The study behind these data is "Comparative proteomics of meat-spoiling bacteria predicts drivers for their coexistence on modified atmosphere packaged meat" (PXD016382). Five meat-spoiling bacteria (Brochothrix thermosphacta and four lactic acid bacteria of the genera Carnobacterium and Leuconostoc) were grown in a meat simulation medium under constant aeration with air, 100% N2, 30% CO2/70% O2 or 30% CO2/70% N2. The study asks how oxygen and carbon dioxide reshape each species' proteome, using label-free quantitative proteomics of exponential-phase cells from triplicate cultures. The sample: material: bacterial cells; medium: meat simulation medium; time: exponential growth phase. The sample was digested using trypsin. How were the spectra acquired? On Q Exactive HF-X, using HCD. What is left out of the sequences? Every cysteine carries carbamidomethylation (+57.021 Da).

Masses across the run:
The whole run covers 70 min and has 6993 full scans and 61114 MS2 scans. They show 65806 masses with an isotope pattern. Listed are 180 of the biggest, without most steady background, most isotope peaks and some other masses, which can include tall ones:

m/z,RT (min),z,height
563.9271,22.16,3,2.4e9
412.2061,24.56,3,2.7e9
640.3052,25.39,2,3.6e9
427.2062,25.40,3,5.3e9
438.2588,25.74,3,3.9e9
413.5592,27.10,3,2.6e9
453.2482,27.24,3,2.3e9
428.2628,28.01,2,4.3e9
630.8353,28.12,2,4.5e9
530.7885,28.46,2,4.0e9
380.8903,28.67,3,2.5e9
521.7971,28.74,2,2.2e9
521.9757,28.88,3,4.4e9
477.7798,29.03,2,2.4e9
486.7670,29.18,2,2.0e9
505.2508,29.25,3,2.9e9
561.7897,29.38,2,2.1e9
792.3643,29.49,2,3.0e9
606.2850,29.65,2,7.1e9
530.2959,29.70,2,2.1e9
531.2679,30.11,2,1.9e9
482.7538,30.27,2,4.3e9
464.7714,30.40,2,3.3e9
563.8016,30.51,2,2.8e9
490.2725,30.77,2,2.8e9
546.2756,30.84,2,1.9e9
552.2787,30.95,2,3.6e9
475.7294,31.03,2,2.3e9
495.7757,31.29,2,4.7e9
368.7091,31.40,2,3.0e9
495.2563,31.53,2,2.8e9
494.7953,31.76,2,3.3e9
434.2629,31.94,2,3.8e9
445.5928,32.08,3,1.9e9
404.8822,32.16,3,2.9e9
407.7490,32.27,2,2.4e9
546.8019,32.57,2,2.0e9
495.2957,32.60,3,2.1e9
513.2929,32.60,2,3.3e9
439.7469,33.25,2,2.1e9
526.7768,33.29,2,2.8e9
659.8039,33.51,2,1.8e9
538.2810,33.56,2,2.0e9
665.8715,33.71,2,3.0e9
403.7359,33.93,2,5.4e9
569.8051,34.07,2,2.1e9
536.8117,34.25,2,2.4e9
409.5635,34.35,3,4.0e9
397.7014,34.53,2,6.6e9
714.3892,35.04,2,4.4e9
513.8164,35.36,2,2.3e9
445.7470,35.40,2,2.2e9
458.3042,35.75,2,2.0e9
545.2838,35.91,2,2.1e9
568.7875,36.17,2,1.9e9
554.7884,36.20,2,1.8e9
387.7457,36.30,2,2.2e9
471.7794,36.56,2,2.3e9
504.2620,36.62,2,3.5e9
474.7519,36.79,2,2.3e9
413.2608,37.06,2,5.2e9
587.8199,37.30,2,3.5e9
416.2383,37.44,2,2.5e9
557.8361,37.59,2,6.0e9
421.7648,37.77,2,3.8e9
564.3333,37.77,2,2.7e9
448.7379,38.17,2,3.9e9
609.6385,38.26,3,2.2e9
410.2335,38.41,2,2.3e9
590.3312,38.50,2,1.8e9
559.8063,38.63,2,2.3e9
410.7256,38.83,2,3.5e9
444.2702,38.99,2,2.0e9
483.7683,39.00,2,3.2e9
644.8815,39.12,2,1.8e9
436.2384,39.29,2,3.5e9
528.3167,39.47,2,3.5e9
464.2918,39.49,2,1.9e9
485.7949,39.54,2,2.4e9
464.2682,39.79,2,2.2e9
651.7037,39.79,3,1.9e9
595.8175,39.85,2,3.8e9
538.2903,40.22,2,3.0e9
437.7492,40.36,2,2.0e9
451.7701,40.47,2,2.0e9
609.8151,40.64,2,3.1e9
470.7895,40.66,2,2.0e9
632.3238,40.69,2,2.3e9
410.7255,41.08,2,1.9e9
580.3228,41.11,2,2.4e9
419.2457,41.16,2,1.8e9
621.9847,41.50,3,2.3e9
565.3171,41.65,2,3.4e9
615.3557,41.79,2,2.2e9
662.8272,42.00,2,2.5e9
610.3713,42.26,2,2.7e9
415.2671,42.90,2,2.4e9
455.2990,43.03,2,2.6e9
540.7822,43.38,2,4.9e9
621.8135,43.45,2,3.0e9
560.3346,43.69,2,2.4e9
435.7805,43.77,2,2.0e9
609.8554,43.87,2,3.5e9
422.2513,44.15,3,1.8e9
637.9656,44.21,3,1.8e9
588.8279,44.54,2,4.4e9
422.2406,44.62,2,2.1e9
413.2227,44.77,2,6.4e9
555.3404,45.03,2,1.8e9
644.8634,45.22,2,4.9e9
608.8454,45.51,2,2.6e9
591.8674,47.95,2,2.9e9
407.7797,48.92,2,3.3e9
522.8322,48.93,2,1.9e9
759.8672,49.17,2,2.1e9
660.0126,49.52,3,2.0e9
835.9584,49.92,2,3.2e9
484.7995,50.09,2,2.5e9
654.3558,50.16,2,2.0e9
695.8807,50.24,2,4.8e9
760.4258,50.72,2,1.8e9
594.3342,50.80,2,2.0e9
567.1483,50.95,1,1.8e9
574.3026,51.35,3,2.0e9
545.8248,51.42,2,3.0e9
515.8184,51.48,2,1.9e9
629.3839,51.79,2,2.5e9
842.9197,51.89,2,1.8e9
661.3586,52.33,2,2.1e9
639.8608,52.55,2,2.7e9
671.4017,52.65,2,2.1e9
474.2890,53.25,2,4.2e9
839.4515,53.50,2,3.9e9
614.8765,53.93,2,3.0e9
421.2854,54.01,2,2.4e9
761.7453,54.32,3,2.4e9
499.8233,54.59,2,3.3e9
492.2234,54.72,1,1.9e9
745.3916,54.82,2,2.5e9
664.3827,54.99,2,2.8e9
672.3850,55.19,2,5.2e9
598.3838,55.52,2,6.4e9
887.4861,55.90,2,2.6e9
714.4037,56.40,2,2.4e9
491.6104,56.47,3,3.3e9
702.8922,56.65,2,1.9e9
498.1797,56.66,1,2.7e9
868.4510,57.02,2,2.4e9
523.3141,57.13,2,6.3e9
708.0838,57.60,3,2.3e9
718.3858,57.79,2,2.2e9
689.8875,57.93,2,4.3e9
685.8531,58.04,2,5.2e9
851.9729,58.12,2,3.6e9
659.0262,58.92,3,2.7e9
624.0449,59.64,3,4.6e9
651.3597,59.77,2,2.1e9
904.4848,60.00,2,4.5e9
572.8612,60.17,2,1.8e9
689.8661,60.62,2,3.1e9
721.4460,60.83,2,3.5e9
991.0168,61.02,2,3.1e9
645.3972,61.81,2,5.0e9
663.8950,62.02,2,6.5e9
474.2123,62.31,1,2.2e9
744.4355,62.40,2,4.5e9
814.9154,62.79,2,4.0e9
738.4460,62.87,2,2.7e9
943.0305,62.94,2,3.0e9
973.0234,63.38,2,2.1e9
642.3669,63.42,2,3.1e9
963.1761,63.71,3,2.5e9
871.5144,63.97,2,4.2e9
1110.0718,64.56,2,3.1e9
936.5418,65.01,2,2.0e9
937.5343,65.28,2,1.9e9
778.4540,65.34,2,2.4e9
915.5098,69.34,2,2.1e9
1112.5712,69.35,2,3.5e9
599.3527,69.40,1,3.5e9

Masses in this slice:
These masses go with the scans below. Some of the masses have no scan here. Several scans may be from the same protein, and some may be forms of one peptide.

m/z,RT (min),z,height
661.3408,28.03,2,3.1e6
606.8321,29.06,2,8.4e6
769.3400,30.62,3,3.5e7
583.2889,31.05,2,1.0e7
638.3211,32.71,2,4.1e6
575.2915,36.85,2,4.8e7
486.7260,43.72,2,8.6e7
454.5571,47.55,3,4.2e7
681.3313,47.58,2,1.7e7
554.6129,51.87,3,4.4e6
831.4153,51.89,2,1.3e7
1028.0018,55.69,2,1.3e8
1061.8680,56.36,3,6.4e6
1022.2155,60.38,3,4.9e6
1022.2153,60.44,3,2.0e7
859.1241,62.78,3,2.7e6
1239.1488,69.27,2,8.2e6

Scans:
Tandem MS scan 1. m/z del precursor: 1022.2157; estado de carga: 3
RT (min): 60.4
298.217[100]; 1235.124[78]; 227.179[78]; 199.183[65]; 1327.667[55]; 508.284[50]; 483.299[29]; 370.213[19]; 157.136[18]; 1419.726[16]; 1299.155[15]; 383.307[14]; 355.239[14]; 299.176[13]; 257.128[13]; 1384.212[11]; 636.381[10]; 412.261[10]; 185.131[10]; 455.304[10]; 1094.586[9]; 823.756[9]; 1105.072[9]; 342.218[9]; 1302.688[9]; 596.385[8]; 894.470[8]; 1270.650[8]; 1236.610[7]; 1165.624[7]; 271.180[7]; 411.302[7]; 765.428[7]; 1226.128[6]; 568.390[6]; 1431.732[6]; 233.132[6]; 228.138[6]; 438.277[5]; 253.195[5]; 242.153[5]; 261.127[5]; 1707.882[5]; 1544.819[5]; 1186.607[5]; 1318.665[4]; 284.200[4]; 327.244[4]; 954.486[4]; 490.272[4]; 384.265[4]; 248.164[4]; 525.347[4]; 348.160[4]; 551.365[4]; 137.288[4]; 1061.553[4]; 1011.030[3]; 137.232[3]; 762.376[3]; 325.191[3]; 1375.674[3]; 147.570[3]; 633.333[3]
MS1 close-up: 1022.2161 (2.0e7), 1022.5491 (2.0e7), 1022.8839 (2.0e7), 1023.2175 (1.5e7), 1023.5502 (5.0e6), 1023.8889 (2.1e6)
Fragment ions:
248.164,y2 +TK
508.284,y4 +PY
636.381,y5 +K
765.428,y6 +E
894.470,y7 +E
1094.586,y9 +SI
1165.624,y10 +A
1302.688,y11 +H
1431.732,y12 +E
1544.819,y13 +L
1707.882,y14 +Y
954.486,y16^2 +AE
1011.030,y17^2 +L
1061.553,y18^2 +T
1105.072,y19^2 +S
1186.607,y20^2 +Y
1235.124,y21^2 +P
1270.650,y22^2 +A
1299.155,y23^2 +G
1327.667,y24^2 +G
1384.212,y25^2 +I
1419.726,y26^2 +A
227.179,b2 +LI
298.217,b3 +A
411.302,b4 +I
525.347,b6 +GG
596.385,b7 +A
490.272,y4-18
1226.128,y21-18^2
1318.665,y24-18^2
199.183,a2
383.307,a4
568.390,a7
157.136,internal IA-28
185.131,internal IA
228.138,internal IGG
233.132,internal PY-28
242.153,internal AIG
261.127,internal PY
299.176,internal AIGG
348.160,internal PYS
355.239,internal IAIG
633.333,internal PYSTLA
Best candidate: LIAIGGAPYSTLAEYLEHASIEEKPYTK
Estimated probability: 99%

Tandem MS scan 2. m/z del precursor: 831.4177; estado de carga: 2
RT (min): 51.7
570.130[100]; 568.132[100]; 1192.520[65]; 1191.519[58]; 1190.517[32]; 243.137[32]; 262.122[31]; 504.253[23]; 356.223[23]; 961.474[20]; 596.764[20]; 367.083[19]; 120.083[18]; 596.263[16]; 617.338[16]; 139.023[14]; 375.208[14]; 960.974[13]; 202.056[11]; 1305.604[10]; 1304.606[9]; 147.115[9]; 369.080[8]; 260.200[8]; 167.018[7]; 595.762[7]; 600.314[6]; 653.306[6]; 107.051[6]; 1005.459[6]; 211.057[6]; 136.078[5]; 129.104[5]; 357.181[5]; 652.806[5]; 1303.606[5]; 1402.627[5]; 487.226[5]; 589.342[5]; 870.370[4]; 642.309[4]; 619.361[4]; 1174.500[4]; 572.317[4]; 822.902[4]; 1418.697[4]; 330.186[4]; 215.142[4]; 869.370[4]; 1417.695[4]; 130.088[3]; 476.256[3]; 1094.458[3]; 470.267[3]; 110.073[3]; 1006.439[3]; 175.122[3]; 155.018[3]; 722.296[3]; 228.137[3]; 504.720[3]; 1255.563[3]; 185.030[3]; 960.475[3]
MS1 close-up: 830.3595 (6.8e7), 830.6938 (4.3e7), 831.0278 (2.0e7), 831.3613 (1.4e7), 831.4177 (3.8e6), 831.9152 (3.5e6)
Fragment ions:
147.115,y1 +K
260.200,y2 +L
642.309,b5
1005.459,b8 +FSE
1255.563,b10 +YS
1402.627,b11 +F
129.104,y1-18
130.088,y1-17
822.902,prec-17^2
120.083,imm F
136.078,imm Y
Best candidate: RICPDFSEYSFLK
Estimated probability: 90%

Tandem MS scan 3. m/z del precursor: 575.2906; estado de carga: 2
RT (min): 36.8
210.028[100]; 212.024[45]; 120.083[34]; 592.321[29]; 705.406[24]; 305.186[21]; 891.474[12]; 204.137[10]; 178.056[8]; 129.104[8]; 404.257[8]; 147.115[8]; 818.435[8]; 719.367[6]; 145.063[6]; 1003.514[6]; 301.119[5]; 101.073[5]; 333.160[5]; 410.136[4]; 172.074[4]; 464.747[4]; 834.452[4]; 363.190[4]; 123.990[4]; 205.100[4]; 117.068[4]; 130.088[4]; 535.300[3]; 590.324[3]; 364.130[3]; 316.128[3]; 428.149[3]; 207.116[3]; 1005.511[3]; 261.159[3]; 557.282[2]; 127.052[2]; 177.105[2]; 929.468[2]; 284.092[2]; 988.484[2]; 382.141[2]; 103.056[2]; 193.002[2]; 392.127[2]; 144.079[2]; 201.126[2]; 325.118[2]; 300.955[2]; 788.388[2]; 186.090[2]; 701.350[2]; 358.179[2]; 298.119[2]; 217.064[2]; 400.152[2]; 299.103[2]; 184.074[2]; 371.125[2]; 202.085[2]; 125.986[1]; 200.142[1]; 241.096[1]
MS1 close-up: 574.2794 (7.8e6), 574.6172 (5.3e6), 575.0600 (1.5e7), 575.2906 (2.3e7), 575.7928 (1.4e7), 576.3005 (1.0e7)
Fragment ions:
147.115,y1 +K
204.137,y2 +G
305.186,y3 +T
404.257,y4 +V
535.300,y5 +M
592.321,y6 +G
705.406,y7 +L
834.452,y8 +E
891.474,y9 +G
1005.511,y10 +N
145.063,b2 +GS
316.128,b4 +NG
129.104,y1-18
130.088,y1-17
988.484,y10-17
127.052,b2-18
241.096,b3-18
298.119,b4-18
299.103,b4-17
428.149,b5-17
117.068,a2
301.119,internal NGE
Best candidate: GSNGELGMVTGK
Estimated probability: 99%
Likely co-fragmented peptide: FGQVENITDK (2+), giving b2 205.100, b3 333.160, y3 363.190, y5 590.324, y6 719.367, y7 818.435, y9 1003.514

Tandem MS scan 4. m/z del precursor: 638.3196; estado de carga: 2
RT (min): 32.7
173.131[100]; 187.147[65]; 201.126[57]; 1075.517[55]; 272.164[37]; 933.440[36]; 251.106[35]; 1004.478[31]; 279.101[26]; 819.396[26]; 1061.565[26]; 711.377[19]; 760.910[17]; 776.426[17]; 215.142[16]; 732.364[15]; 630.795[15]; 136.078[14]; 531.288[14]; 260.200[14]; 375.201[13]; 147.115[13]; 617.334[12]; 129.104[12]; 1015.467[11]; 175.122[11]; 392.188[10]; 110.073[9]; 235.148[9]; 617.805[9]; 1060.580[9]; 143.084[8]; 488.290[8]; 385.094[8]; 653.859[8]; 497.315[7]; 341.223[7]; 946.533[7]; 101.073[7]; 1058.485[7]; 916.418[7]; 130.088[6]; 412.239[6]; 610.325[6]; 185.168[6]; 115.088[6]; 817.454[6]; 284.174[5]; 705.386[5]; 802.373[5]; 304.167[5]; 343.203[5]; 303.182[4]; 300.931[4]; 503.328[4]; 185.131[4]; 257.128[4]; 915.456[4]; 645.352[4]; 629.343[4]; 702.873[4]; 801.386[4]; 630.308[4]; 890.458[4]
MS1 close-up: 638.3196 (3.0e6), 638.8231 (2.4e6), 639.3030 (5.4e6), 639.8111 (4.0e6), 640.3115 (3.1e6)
Fragment ions:
175.122,y1 +R
304.167,y2 +E
375.201,y3 +A
488.290,y4 +I
617.334,y5 +E
732.364,y6 +D
819.396,y7 +S
933.440,y8 +N
1004.478,y9 +A
1075.517,y10 +A
201.126,b2 +SI
272.164,b3 +A
343.203,b4 +A
801.386,y7-18
802.373,y7-17
916.418,y8-17
1058.485,y10-17
173.131,a2
115.088,internal AA-28
143.084,internal AA
185.131,internal IA
257.128,internal AAN
Best candidate: SIAANSDEIAER
Estimated probability: 99%

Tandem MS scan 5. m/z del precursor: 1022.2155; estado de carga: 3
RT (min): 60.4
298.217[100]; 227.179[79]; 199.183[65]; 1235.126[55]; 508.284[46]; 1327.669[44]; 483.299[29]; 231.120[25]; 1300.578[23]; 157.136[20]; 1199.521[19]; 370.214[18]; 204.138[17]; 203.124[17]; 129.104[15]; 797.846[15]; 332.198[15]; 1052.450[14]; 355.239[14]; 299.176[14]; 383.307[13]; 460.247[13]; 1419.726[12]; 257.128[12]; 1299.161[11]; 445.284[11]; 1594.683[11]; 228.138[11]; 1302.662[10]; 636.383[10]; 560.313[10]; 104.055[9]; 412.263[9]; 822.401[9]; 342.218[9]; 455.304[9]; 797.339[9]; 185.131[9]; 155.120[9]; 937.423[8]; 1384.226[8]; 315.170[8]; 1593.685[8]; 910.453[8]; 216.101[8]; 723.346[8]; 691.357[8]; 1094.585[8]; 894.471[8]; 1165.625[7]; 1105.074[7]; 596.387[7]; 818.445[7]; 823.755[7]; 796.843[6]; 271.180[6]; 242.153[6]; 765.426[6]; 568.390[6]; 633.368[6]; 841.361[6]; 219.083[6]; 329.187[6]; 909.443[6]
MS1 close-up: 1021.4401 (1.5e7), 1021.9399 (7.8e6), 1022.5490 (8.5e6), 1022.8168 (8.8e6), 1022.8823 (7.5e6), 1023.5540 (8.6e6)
Same precursor as scan 1 and at about the same time. The peaks in common include scan 1's y9, y10, y19^2, y21^2, y23^2, y24^2, y25^2 and y26^2.
Fragment ions:
508.284,y4
636.383,y5 +K
765.426,y6 +E
894.471,y7 +E
1094.585,y9 +SI
1165.625,y10 +A
1105.074,y19^2
1235.126,y21^2 +PY
1299.161,y23^2 +GA
1327.669,y24^2 +G
1384.226,y25^2 +I
1419.726,y26^2 +A
227.179,b2 +LI
298.217,b3 +A
596.387,b7
129.104,y1-18
910.453,y15-17^2
199.183,a2
568.390,a7
157.136,internal IA-28
185.131,internal IA
228.138,internal IGG
242.153,internal AIG
299.176,internal AIGG
355.239,internal IAIG
Best candidate: LIAIGGAPYSTLAEYLEHASIEEKPYTK
Estimated probability: 90%
Likely co-fragmented peptide: YKDILNAMGNNMATNLTFDDMMDIQGK (3+), giving y2 204.138, y3 332.198, y4 445.284, y5 560.313, b5 633.368, y6 691.357, y7 822.401, y8 937.423, y9 1052.450, y10 1199.521, y11 1300.578

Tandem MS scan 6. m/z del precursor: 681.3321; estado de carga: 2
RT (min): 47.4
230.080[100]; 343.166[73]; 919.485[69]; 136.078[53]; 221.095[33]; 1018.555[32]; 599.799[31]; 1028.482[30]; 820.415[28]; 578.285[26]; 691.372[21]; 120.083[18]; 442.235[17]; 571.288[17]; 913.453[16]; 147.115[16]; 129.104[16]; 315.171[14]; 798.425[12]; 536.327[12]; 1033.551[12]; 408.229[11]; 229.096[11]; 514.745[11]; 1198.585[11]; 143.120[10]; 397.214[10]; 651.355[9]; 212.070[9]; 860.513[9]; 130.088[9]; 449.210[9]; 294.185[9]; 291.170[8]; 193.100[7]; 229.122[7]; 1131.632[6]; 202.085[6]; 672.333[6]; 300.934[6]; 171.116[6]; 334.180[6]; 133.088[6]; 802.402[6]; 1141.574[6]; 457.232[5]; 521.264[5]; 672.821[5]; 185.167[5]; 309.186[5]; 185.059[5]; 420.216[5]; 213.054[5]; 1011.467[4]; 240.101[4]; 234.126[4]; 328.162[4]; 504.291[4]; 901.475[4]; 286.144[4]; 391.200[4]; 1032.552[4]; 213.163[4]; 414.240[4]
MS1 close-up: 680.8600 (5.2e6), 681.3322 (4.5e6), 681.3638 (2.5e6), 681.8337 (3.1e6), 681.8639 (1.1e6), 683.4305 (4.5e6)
Fragment ions:
147.115,y1 +K
294.185,y2 +F
408.229,y3 +N
536.327,y4 +K
651.355,y5 +D
798.425,y6 +F
913.453,y7 +D
457.232,y7^2
1028.482,y8 +D
514.745,y8^2
1141.574,y9 +L
571.288,y9^2
1198.585,y10 +G
599.799,y10^2
221.095,b2 +YG
334.180,b3 +L
449.210,b4 +D
129.104,y1-18
130.088,y1-17
391.200,y3-17
193.100,a2
672.333,prec-18^2
672.821,prec-17^2
286.144,internal GLD
120.083,imm F
136.078,imm Y
Best candidate: YGLDDFDKNFK
Estimated probability: 99%
Likely co-fragmented peptide: DNLVVEIGTEGSK (2+), giving b2 230.080, y3 291.170, b3 343.166, y4 420.216, b4 442.235, y5 521.264, y6 578.285, y7 691.372, y8 820.415, y9 919.485, y10 1018.555

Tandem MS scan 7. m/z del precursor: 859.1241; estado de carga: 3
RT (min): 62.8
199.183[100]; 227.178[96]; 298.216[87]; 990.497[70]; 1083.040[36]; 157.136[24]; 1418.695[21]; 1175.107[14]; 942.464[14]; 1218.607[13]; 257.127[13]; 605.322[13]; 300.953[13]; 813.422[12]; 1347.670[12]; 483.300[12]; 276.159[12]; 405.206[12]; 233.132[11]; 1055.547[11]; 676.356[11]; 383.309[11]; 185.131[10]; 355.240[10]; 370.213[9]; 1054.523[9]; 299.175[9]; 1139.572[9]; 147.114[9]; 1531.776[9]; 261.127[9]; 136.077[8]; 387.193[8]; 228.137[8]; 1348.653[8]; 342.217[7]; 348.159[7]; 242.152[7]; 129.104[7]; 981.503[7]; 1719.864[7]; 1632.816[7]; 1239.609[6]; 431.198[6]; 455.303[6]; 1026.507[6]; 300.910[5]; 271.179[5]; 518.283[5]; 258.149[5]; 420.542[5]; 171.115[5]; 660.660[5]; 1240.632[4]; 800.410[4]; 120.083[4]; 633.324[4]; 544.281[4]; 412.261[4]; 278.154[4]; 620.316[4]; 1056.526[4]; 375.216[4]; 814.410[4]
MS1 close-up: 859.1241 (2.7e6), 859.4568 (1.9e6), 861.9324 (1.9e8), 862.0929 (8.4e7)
Against scan 5, this peptide measures about 489.27 Da lighter. Shared peaks include that scan's b2 and b3. Moved by the same mass: scan 5's y5 to 147.114 (y1 here), y6 to 276.159 (y2 here), y7 to 405.206 (y3 here), y9 to 605.322 (y5 here), y10 to 676.356 (y6 here).
Fragment ions:
147.114,y1 +K
276.159,y2 +E
405.206,y3 +E
518.283,y4 +I
605.322,y5 +S
676.356,y6 +A
813.422,y7 +H
942.464,y8 +E
1055.547,y9 +L
1218.607,y10 +Y
1347.670,y11 +E
1418.695,y12 +A
1531.776,y13 +L
1632.816,y14 +T
1719.864,y15 +S
990.497,y17^2 +PY
1054.523,y19^2 +GA
1083.040,y20^2 +G
1139.572,y21^2 +I
1175.107,y22^2 +A
227.178,b2 +LI
298.216,b3 +A
129.104,y1-18
258.149,y2-18
387.193,y3-18
981.503,y17-18^2
199.183,a2
157.136,internal IA-28
171.115,internal IG
185.131,internal IA
228.137,internal IGG
233.132,internal PY-28
242.152,internal AIG
261.127,internal PY
299.175,internal AIGG
348.159,internal PYS
355.240,internal IAIG
136.077,imm Y
Best candidate: LIAIGGAPYSTLAEYLEHASIEEK
Estimated probability: 99%

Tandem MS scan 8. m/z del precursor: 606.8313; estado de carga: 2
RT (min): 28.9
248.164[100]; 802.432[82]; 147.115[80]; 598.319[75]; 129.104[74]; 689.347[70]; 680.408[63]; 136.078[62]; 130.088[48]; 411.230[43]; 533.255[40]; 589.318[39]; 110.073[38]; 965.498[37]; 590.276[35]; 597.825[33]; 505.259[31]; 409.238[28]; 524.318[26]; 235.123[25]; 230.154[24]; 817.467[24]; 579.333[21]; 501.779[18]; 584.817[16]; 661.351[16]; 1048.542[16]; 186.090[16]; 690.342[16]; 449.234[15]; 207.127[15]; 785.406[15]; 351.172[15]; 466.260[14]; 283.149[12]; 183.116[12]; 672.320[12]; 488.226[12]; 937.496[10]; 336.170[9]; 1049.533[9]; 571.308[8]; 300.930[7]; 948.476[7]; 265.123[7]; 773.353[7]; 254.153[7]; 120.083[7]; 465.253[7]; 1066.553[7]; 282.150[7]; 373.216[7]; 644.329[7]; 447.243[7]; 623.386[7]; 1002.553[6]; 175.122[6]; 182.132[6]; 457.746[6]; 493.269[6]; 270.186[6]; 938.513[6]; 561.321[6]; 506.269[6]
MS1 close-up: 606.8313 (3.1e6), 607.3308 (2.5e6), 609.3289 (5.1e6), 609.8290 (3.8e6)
Fragment ions:
147.115,y1 +K
248.164,y2 +T
411.230,y3 +Y
524.318,y4 +L
623.386,y5 +V
680.408,y6 +G
817.467,y7 +H
409.238,y7^2
466.260,y8^2 +N
1002.553,y9 +A
501.779,y9^2
282.150,b3 +[Gln->pyro-Glu]-QVA
533.255,b5 +NH
590.276,b6 +G
689.347,b7 +V
802.432,b8 +L
965.498,b9 +Y
1066.553,b10 +T
129.104,y1-18
130.088,y1-17
230.154,y2-18
457.746,y8-17^2
493.269,y9-17^2
265.123,b3-17
672.320,b7-17
336.170,b7-18^2
785.406,b8-17
948.476,b9-17
1048.542,b10-18
183.116,a2
254.153,a3
505.259,a5
661.351,a7
597.825,prec-18^2
598.319,prec-17^2
186.090,internal AN
270.186,internal GVL
110.073,imm H
136.078,imm Y
Best candidate: [Gln->pyro-Glu]-QVANHGVLYTK
Estimated probability: 99%

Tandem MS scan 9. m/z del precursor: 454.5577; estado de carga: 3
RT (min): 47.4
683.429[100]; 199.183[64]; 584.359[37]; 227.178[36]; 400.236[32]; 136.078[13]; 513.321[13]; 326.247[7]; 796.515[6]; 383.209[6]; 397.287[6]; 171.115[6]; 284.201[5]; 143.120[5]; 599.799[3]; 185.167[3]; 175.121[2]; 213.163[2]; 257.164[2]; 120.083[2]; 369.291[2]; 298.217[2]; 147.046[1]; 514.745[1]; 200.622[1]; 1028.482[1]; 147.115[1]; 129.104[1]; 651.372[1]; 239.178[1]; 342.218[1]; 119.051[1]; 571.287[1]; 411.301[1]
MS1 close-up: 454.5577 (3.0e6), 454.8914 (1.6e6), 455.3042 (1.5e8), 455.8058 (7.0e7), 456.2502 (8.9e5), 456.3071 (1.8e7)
The same neutral mass as scan 6, in a different charge state and at about the same time. The peaks in common include scan 6's y1, y8, y8^2, y9^2 and y10^2.
Fragment ions:
147.115,y1 +K
1028.482,y8
514.745,y8^2
571.287,y9^2 +L
599.799,y10^2 +G
129.104,y1-18
120.083,imm F
136.078,imm Y
Best candidate: YGLDDFDKNFK
Estimated probability: 90%
Likely co-fragmented peptide: IIVALPGAR (2+), giving y1 175.121, b2 227.178, b3 326.247, b4 397.287, y4 400.236, y5 513.321, y6 584.359, y7 683.429, y8 796.515

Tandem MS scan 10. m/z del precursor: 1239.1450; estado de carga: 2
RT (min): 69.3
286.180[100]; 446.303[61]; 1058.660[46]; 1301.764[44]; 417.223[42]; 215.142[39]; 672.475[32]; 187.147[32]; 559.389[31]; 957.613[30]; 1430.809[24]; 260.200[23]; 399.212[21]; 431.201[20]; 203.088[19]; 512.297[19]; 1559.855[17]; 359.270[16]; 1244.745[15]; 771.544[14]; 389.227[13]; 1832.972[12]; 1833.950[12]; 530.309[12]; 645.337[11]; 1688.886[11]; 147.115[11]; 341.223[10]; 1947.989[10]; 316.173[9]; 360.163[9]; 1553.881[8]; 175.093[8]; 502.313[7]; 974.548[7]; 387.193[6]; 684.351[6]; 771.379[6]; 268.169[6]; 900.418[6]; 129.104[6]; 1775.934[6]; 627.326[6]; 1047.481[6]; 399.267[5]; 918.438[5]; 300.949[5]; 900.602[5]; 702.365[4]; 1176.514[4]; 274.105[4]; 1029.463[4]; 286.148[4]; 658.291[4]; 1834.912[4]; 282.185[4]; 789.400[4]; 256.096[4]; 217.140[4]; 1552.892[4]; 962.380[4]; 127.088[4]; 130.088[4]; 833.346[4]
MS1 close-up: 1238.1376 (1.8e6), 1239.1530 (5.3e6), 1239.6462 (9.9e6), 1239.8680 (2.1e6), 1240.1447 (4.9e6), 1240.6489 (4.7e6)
Fragment ions:
147.115,y1 +K
260.200,y2 +L
359.270,y3 +V
446.303,y4 +S
559.389,y5 +L
672.475,y6 +L
771.544,y7 +V
957.613,y9 +GE
1058.660,y10 +T
1244.745,y11 +W
1301.764,y12 +G
1430.809,y13 +E
1559.855,y14 +E
1688.886,y15 +E
1775.934,y16 +S
1947.989,y18 +DG
215.142,b2 +TI
286.180,b3 +A
417.223,b4 +M
530.309,b5 +L
645.337,b6 +D
702.365,b7 +G
789.400,b8 +S
918.438,b9 +E
1047.481,b10 +E
129.104,y1-18
130.088,y1-17
268.169,b3-18
399.212,b4-18
512.297,b5-18
627.326,b6-18
684.351,b7-18
771.379,b8-18
900.418,b9-18
1029.463,b10-18
187.147,a2
389.227,a4
502.313,a5
175.093,internal AM-28
203.088,internal AM
256.096,internal GSE-18
274.105,internal GSE
316.173,internal IAM
360.163,internal MLD
387.193,internal TGEV
431.201,internal AMLD
Best candidate: TIAMLDGSEEEGWTGEVLLSVLK
Estimated probability: 99%

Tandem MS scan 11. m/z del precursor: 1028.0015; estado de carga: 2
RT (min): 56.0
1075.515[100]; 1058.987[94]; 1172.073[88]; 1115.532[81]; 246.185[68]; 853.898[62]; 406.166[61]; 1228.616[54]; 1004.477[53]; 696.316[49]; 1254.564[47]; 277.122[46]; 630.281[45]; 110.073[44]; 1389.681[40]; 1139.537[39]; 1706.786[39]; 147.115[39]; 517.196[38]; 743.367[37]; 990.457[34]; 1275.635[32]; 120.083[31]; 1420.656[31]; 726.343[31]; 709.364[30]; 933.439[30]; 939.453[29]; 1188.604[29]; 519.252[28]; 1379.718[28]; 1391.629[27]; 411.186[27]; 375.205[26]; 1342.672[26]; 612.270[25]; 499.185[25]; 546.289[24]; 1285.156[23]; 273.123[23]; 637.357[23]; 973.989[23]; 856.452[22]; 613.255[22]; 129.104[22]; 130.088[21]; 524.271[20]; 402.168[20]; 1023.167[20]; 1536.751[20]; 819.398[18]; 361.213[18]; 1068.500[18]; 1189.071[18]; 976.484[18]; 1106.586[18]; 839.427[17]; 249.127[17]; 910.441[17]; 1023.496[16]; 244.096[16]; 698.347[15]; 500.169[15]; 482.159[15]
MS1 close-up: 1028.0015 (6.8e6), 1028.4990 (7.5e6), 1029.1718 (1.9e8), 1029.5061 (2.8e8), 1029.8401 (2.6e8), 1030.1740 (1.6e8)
Relative to scan 4, the neutral mass is about 779.36 Da heavier. The peaks in common include scan 4's y3, y7, y8, y9 and y10.
Fragment ions:
375.205,y3 +AER
819.398,y7
933.439,y8 +N
1004.477,y9 +A
1075.515,y10 +A
1188.604,y11 +I
1275.635,y12 +S
1389.681,y13 +N
1536.751,y14 +F
277.122,b2 +FE
406.166,b3 +E
519.252,b4 +L
1420.656,b13-18
249.127,a2
273.123,internal ANS
120.083,imm F
Best candidate: FEELFNSIAANSDEIAER
Estimated probability: 99%

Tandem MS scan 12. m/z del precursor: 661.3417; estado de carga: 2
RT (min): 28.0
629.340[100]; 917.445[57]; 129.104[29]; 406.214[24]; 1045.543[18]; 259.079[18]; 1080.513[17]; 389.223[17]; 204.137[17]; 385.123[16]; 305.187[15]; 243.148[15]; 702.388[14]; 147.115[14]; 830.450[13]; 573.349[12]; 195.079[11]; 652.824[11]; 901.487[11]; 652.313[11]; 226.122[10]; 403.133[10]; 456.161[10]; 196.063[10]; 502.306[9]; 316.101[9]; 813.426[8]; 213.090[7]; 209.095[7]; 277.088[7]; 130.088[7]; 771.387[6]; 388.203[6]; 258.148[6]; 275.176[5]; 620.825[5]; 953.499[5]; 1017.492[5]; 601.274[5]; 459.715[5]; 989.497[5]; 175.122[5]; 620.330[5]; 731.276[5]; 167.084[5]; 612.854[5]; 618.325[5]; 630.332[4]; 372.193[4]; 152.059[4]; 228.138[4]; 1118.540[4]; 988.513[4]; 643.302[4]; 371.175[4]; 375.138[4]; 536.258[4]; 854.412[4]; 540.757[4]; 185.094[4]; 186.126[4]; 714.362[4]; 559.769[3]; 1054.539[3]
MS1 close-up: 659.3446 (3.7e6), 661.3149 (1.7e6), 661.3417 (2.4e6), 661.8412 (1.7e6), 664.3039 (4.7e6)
Against scan 3, the neutral mass is about 172.10 Da heavier. Recurring here: that scan's y1, y2 and y3.
Fragment ions:
147.115,y1 +K
204.137,y2 +G
305.187,y3 +T
601.274,b6
714.362,b7 +L
771.387,b8 +G
459.715,b9^2 +M[Oxidation]
1017.492,b10 +V
1118.540,b11 +T
559.769,b11^2
129.104,y1-18
130.088,y1-17
186.126,y2-18
953.499,b10-64
1054.539,b11-64
989.497,a10
629.340,prec-64^2
652.824,prec-17^2
Best candidate: RGSNGELGM[Oxidation]VTGK
Estimated probability: 99%
Likely co-fragmented peptide: EM[Oxidation]GSAQEALNQK (2+), giving y2 275.176, b2 277.088, y4 502.306, y6 702.388, y7 830.450, y8 901.487, y9 988.513, y10 1045.543

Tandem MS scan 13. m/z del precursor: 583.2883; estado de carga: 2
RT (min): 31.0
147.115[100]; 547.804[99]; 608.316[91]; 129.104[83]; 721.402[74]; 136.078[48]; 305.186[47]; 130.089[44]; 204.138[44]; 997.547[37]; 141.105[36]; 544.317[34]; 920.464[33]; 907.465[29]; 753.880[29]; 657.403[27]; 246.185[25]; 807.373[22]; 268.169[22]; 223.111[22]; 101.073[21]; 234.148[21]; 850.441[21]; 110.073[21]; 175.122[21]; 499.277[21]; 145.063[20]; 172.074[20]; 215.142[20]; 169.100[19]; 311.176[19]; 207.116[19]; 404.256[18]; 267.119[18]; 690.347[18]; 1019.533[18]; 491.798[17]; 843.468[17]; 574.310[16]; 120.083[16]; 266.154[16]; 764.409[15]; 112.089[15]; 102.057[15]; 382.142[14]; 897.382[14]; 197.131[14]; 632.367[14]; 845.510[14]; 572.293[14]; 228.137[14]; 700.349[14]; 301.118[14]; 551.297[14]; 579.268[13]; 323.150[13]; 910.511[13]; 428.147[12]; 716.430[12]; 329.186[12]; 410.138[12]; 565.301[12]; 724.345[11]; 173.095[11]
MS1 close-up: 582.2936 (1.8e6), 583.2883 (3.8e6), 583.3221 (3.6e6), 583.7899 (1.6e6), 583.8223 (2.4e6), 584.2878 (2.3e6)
Compared with scan 3, the neutral mass is about 16.00 Da heavier. Shared peaks include that scan's b2, y1, y2, y3 and y4. Moved by the same mass: scan 3's y5 to 551.297, y6 to 608.316, y7 to 721.402, y8 to 850.441, y9 to 907.465.
Fragment ions:
147.115,y1 +K
204.138,y2 +G
305.186,y3 +T
404.256,y4 +V
551.297,y5 +M[Oxidation]
608.316,y6 +G
721.402,y7 +L
850.441,y8 +E
907.465,y9 +G
145.063,b2 +GS
129.104,y1-18
130.089,y1-17
544.317,y6-64
657.403,y7-64
843.468,y9-64
428.147,b5-17
301.118,internal NGE
102.057,imm E
Best candidate: GSNGELGM[Oxidation]VTGK
Estimated probability: 99%
Likely co-fragmented peptide: APSGHEVELVK (2+), giving b2 169.100, y2 246.185, y6 716.430, b8 807.373, y8 910.511, b9 920.464, y9 997.547, b10 1019.533

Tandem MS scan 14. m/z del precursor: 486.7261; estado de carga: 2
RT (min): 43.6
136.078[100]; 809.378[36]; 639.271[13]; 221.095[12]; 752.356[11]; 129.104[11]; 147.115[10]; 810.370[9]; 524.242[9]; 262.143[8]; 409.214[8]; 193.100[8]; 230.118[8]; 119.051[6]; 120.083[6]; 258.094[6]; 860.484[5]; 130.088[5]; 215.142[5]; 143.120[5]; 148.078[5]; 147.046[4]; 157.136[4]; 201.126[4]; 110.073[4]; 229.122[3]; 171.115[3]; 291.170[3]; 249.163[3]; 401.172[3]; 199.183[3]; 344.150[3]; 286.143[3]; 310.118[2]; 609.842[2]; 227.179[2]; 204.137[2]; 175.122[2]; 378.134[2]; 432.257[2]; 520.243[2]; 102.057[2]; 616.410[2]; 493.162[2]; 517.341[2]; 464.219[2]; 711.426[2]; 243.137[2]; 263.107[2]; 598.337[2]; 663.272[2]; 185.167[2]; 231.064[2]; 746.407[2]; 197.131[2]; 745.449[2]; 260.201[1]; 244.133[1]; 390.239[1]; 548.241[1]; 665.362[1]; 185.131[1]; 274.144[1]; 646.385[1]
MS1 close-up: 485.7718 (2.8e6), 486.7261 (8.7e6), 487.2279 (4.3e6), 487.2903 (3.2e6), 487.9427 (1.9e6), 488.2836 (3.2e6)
Against scan 6, this peptide measures about 389.21 Da lighter. Recurring here: that scan's b2 and y1. Shifted by that mass: scan 6's y5 to 262.143 (y2 here), y6 to 409.214 (y3 here), y7 to 524.242 (y4 here), y8 to 639.271 (y5 here), y9 to 752.356 (y6 here).
Fragment ions:
147.115,y1 +K
262.143,y2 +D
409.214,y3 +F
524.242,y4 +D
639.271,y5 +D
752.356,y6 +L
809.378,y7 +G
221.095,b2 +YG
129.104,y1-18
130.088,y1-17
244.133,y2-18
193.100,a2
143.120,internal GL-28
171.115,internal GL
201.126,internal LD-28
229.122,internal LD
231.064,internal DD
263.107,internal DF
286.143,internal GLD
344.150,internal LDD
378.134,internal DDF
401.172,internal GLDD
493.162,internal DDFD
120.083,imm F
136.078,imm Y
Best candidate: YGLDDFDK
Estimated probability: 99%

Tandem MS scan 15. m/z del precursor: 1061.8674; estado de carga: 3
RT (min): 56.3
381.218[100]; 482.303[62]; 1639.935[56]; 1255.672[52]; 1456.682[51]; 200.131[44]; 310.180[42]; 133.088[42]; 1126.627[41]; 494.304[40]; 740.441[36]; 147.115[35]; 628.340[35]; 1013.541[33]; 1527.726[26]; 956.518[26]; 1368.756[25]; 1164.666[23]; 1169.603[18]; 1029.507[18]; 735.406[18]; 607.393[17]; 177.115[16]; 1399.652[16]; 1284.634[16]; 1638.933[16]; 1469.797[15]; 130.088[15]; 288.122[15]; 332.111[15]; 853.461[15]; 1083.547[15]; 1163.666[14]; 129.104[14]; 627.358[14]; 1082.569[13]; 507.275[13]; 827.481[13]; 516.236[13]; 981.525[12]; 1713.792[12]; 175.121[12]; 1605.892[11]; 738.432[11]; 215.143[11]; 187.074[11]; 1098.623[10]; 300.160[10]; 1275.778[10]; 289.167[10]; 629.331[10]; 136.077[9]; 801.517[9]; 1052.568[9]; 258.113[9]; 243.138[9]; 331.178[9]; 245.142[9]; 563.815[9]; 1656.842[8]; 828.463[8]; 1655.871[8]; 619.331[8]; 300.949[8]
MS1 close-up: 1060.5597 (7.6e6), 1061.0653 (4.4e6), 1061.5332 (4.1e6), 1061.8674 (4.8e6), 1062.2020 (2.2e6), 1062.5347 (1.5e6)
Fragment ions:
147.115,y1 +K
310.180,y2 +Y
381.218,y3 +A
494.304,y4 +I
607.393,y5 +L
738.432,y6 +M
853.461,y7 +D
981.525,y8 +Q
1082.569,y9 +T
1169.603,y10 +S
1284.634,y11 +D
1399.652,y12 +D
1456.682,y13 +G
1527.726,y14 +A
1713.792,y16 +GE
627.358,b5
740.441,b6 +I
827.481,b7 +S
956.518,b8 +E
1013.541,b9 +G
507.275,b9^2
1126.627,b10 +I
563.815,b10^2
1255.672,b11 +E
628.340,b11^2
1368.756,b12 +L
1469.797,b13 +T
735.406,b13^2
1655.871,b15 +GE
129.104,y1-18
130.088,y1-17
619.331,b11-18^2
187.074,internal EG
215.143,internal LT
243.138,internal EI
258.113,internal GEA
288.122,internal TGE
300.160,internal EGI
136.077,imm Y
Best candidate: IIRDEISEGIELTGEAGDDSTQDMLIAYK picked at isotope +1
Estimated probability: 99%

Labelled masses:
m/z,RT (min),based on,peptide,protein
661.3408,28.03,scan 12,RGSNGELGM[Oxidation]VTGK,Uncharacterized protein (A0A2R8A294)
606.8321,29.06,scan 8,[Gln->pyro-Glu]-QVANHGVLYTK,DNA starvation/stationary phase protection protein (A0A7Z8CXW3)
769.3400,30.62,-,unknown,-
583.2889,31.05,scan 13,GSNGELGM[Oxidation]VTGK,Uncharacterized protein (A0A2R8A294)
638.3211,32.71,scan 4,SIAANSDEIAER,DNA starvation/stationary phase protection protein (A0A7Z8CXW3)
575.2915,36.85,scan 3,GSNGELGMVTGK,Uncharacterized protein (A0A2R8A294)
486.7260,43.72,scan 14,YGLDDFDK,Uncharacterized protein (A0A2R8A294)
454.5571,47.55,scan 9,YGLDDFDKNFK,Uncharacterized protein (A0A2R8A294)
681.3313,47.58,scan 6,YGLDDFDKNFK,Uncharacterized protein (A0A2R8A294)
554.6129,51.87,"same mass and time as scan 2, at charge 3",RICPDFSEYSFLK,Uncharacterized protein (A0A2R8A294)
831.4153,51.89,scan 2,RICPDFSEYSFLK,Uncharacterized protein (A0A2R8A294)
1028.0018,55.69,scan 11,FEELFNSIAANSDEIAER,DNA starvation/stationary phase protection protein (A0A7Z8CXW3)
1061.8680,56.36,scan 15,IIRDEISEGIELTGEAGDDSTQDMLIAYK picked at isotope +1,DNA starvation/stationary phase protection protein (A0A7Z8CXW3)
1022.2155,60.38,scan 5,LIAIGGAPYSTLAEYLEHASIEEKPYTK,DNA starvation/stationary phase protection protein (A0A7Z8CXW3)
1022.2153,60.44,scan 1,LIAIGGAPYSTLAEYLEHASIEEKPYTK,DNA starvation/stationary phase protection protein (A0A7Z8CXW3)
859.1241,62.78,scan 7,LIAIGGAPYSTLAEYLEHASIEEK,DNA starvation/stationary phase protection protein (A0A7Z8CXW3)
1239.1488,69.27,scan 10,TIAMLDGSEEEGWTGEVLLSVLK,Uncharacterized protein (A0A2R8A294)

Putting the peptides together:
- Scans 1, 4, 5, 7, 8, 11 and 15: 6 peptides of DNA starvation/stationary phase protection protein (CKN69_08955, A0A7Z8CXW3). These scans cover residues 15-25, 45-90 and 107-135 of its 157 residues.
- Scans 2, 3, 6, 9, 10, 12, 13 and 14: 6 peptides of Uncharacterized protein (CKN69_13170, A0A2R8A294). These scans cover residues 16-28, 46-58 and 64-97 of its 103 residues.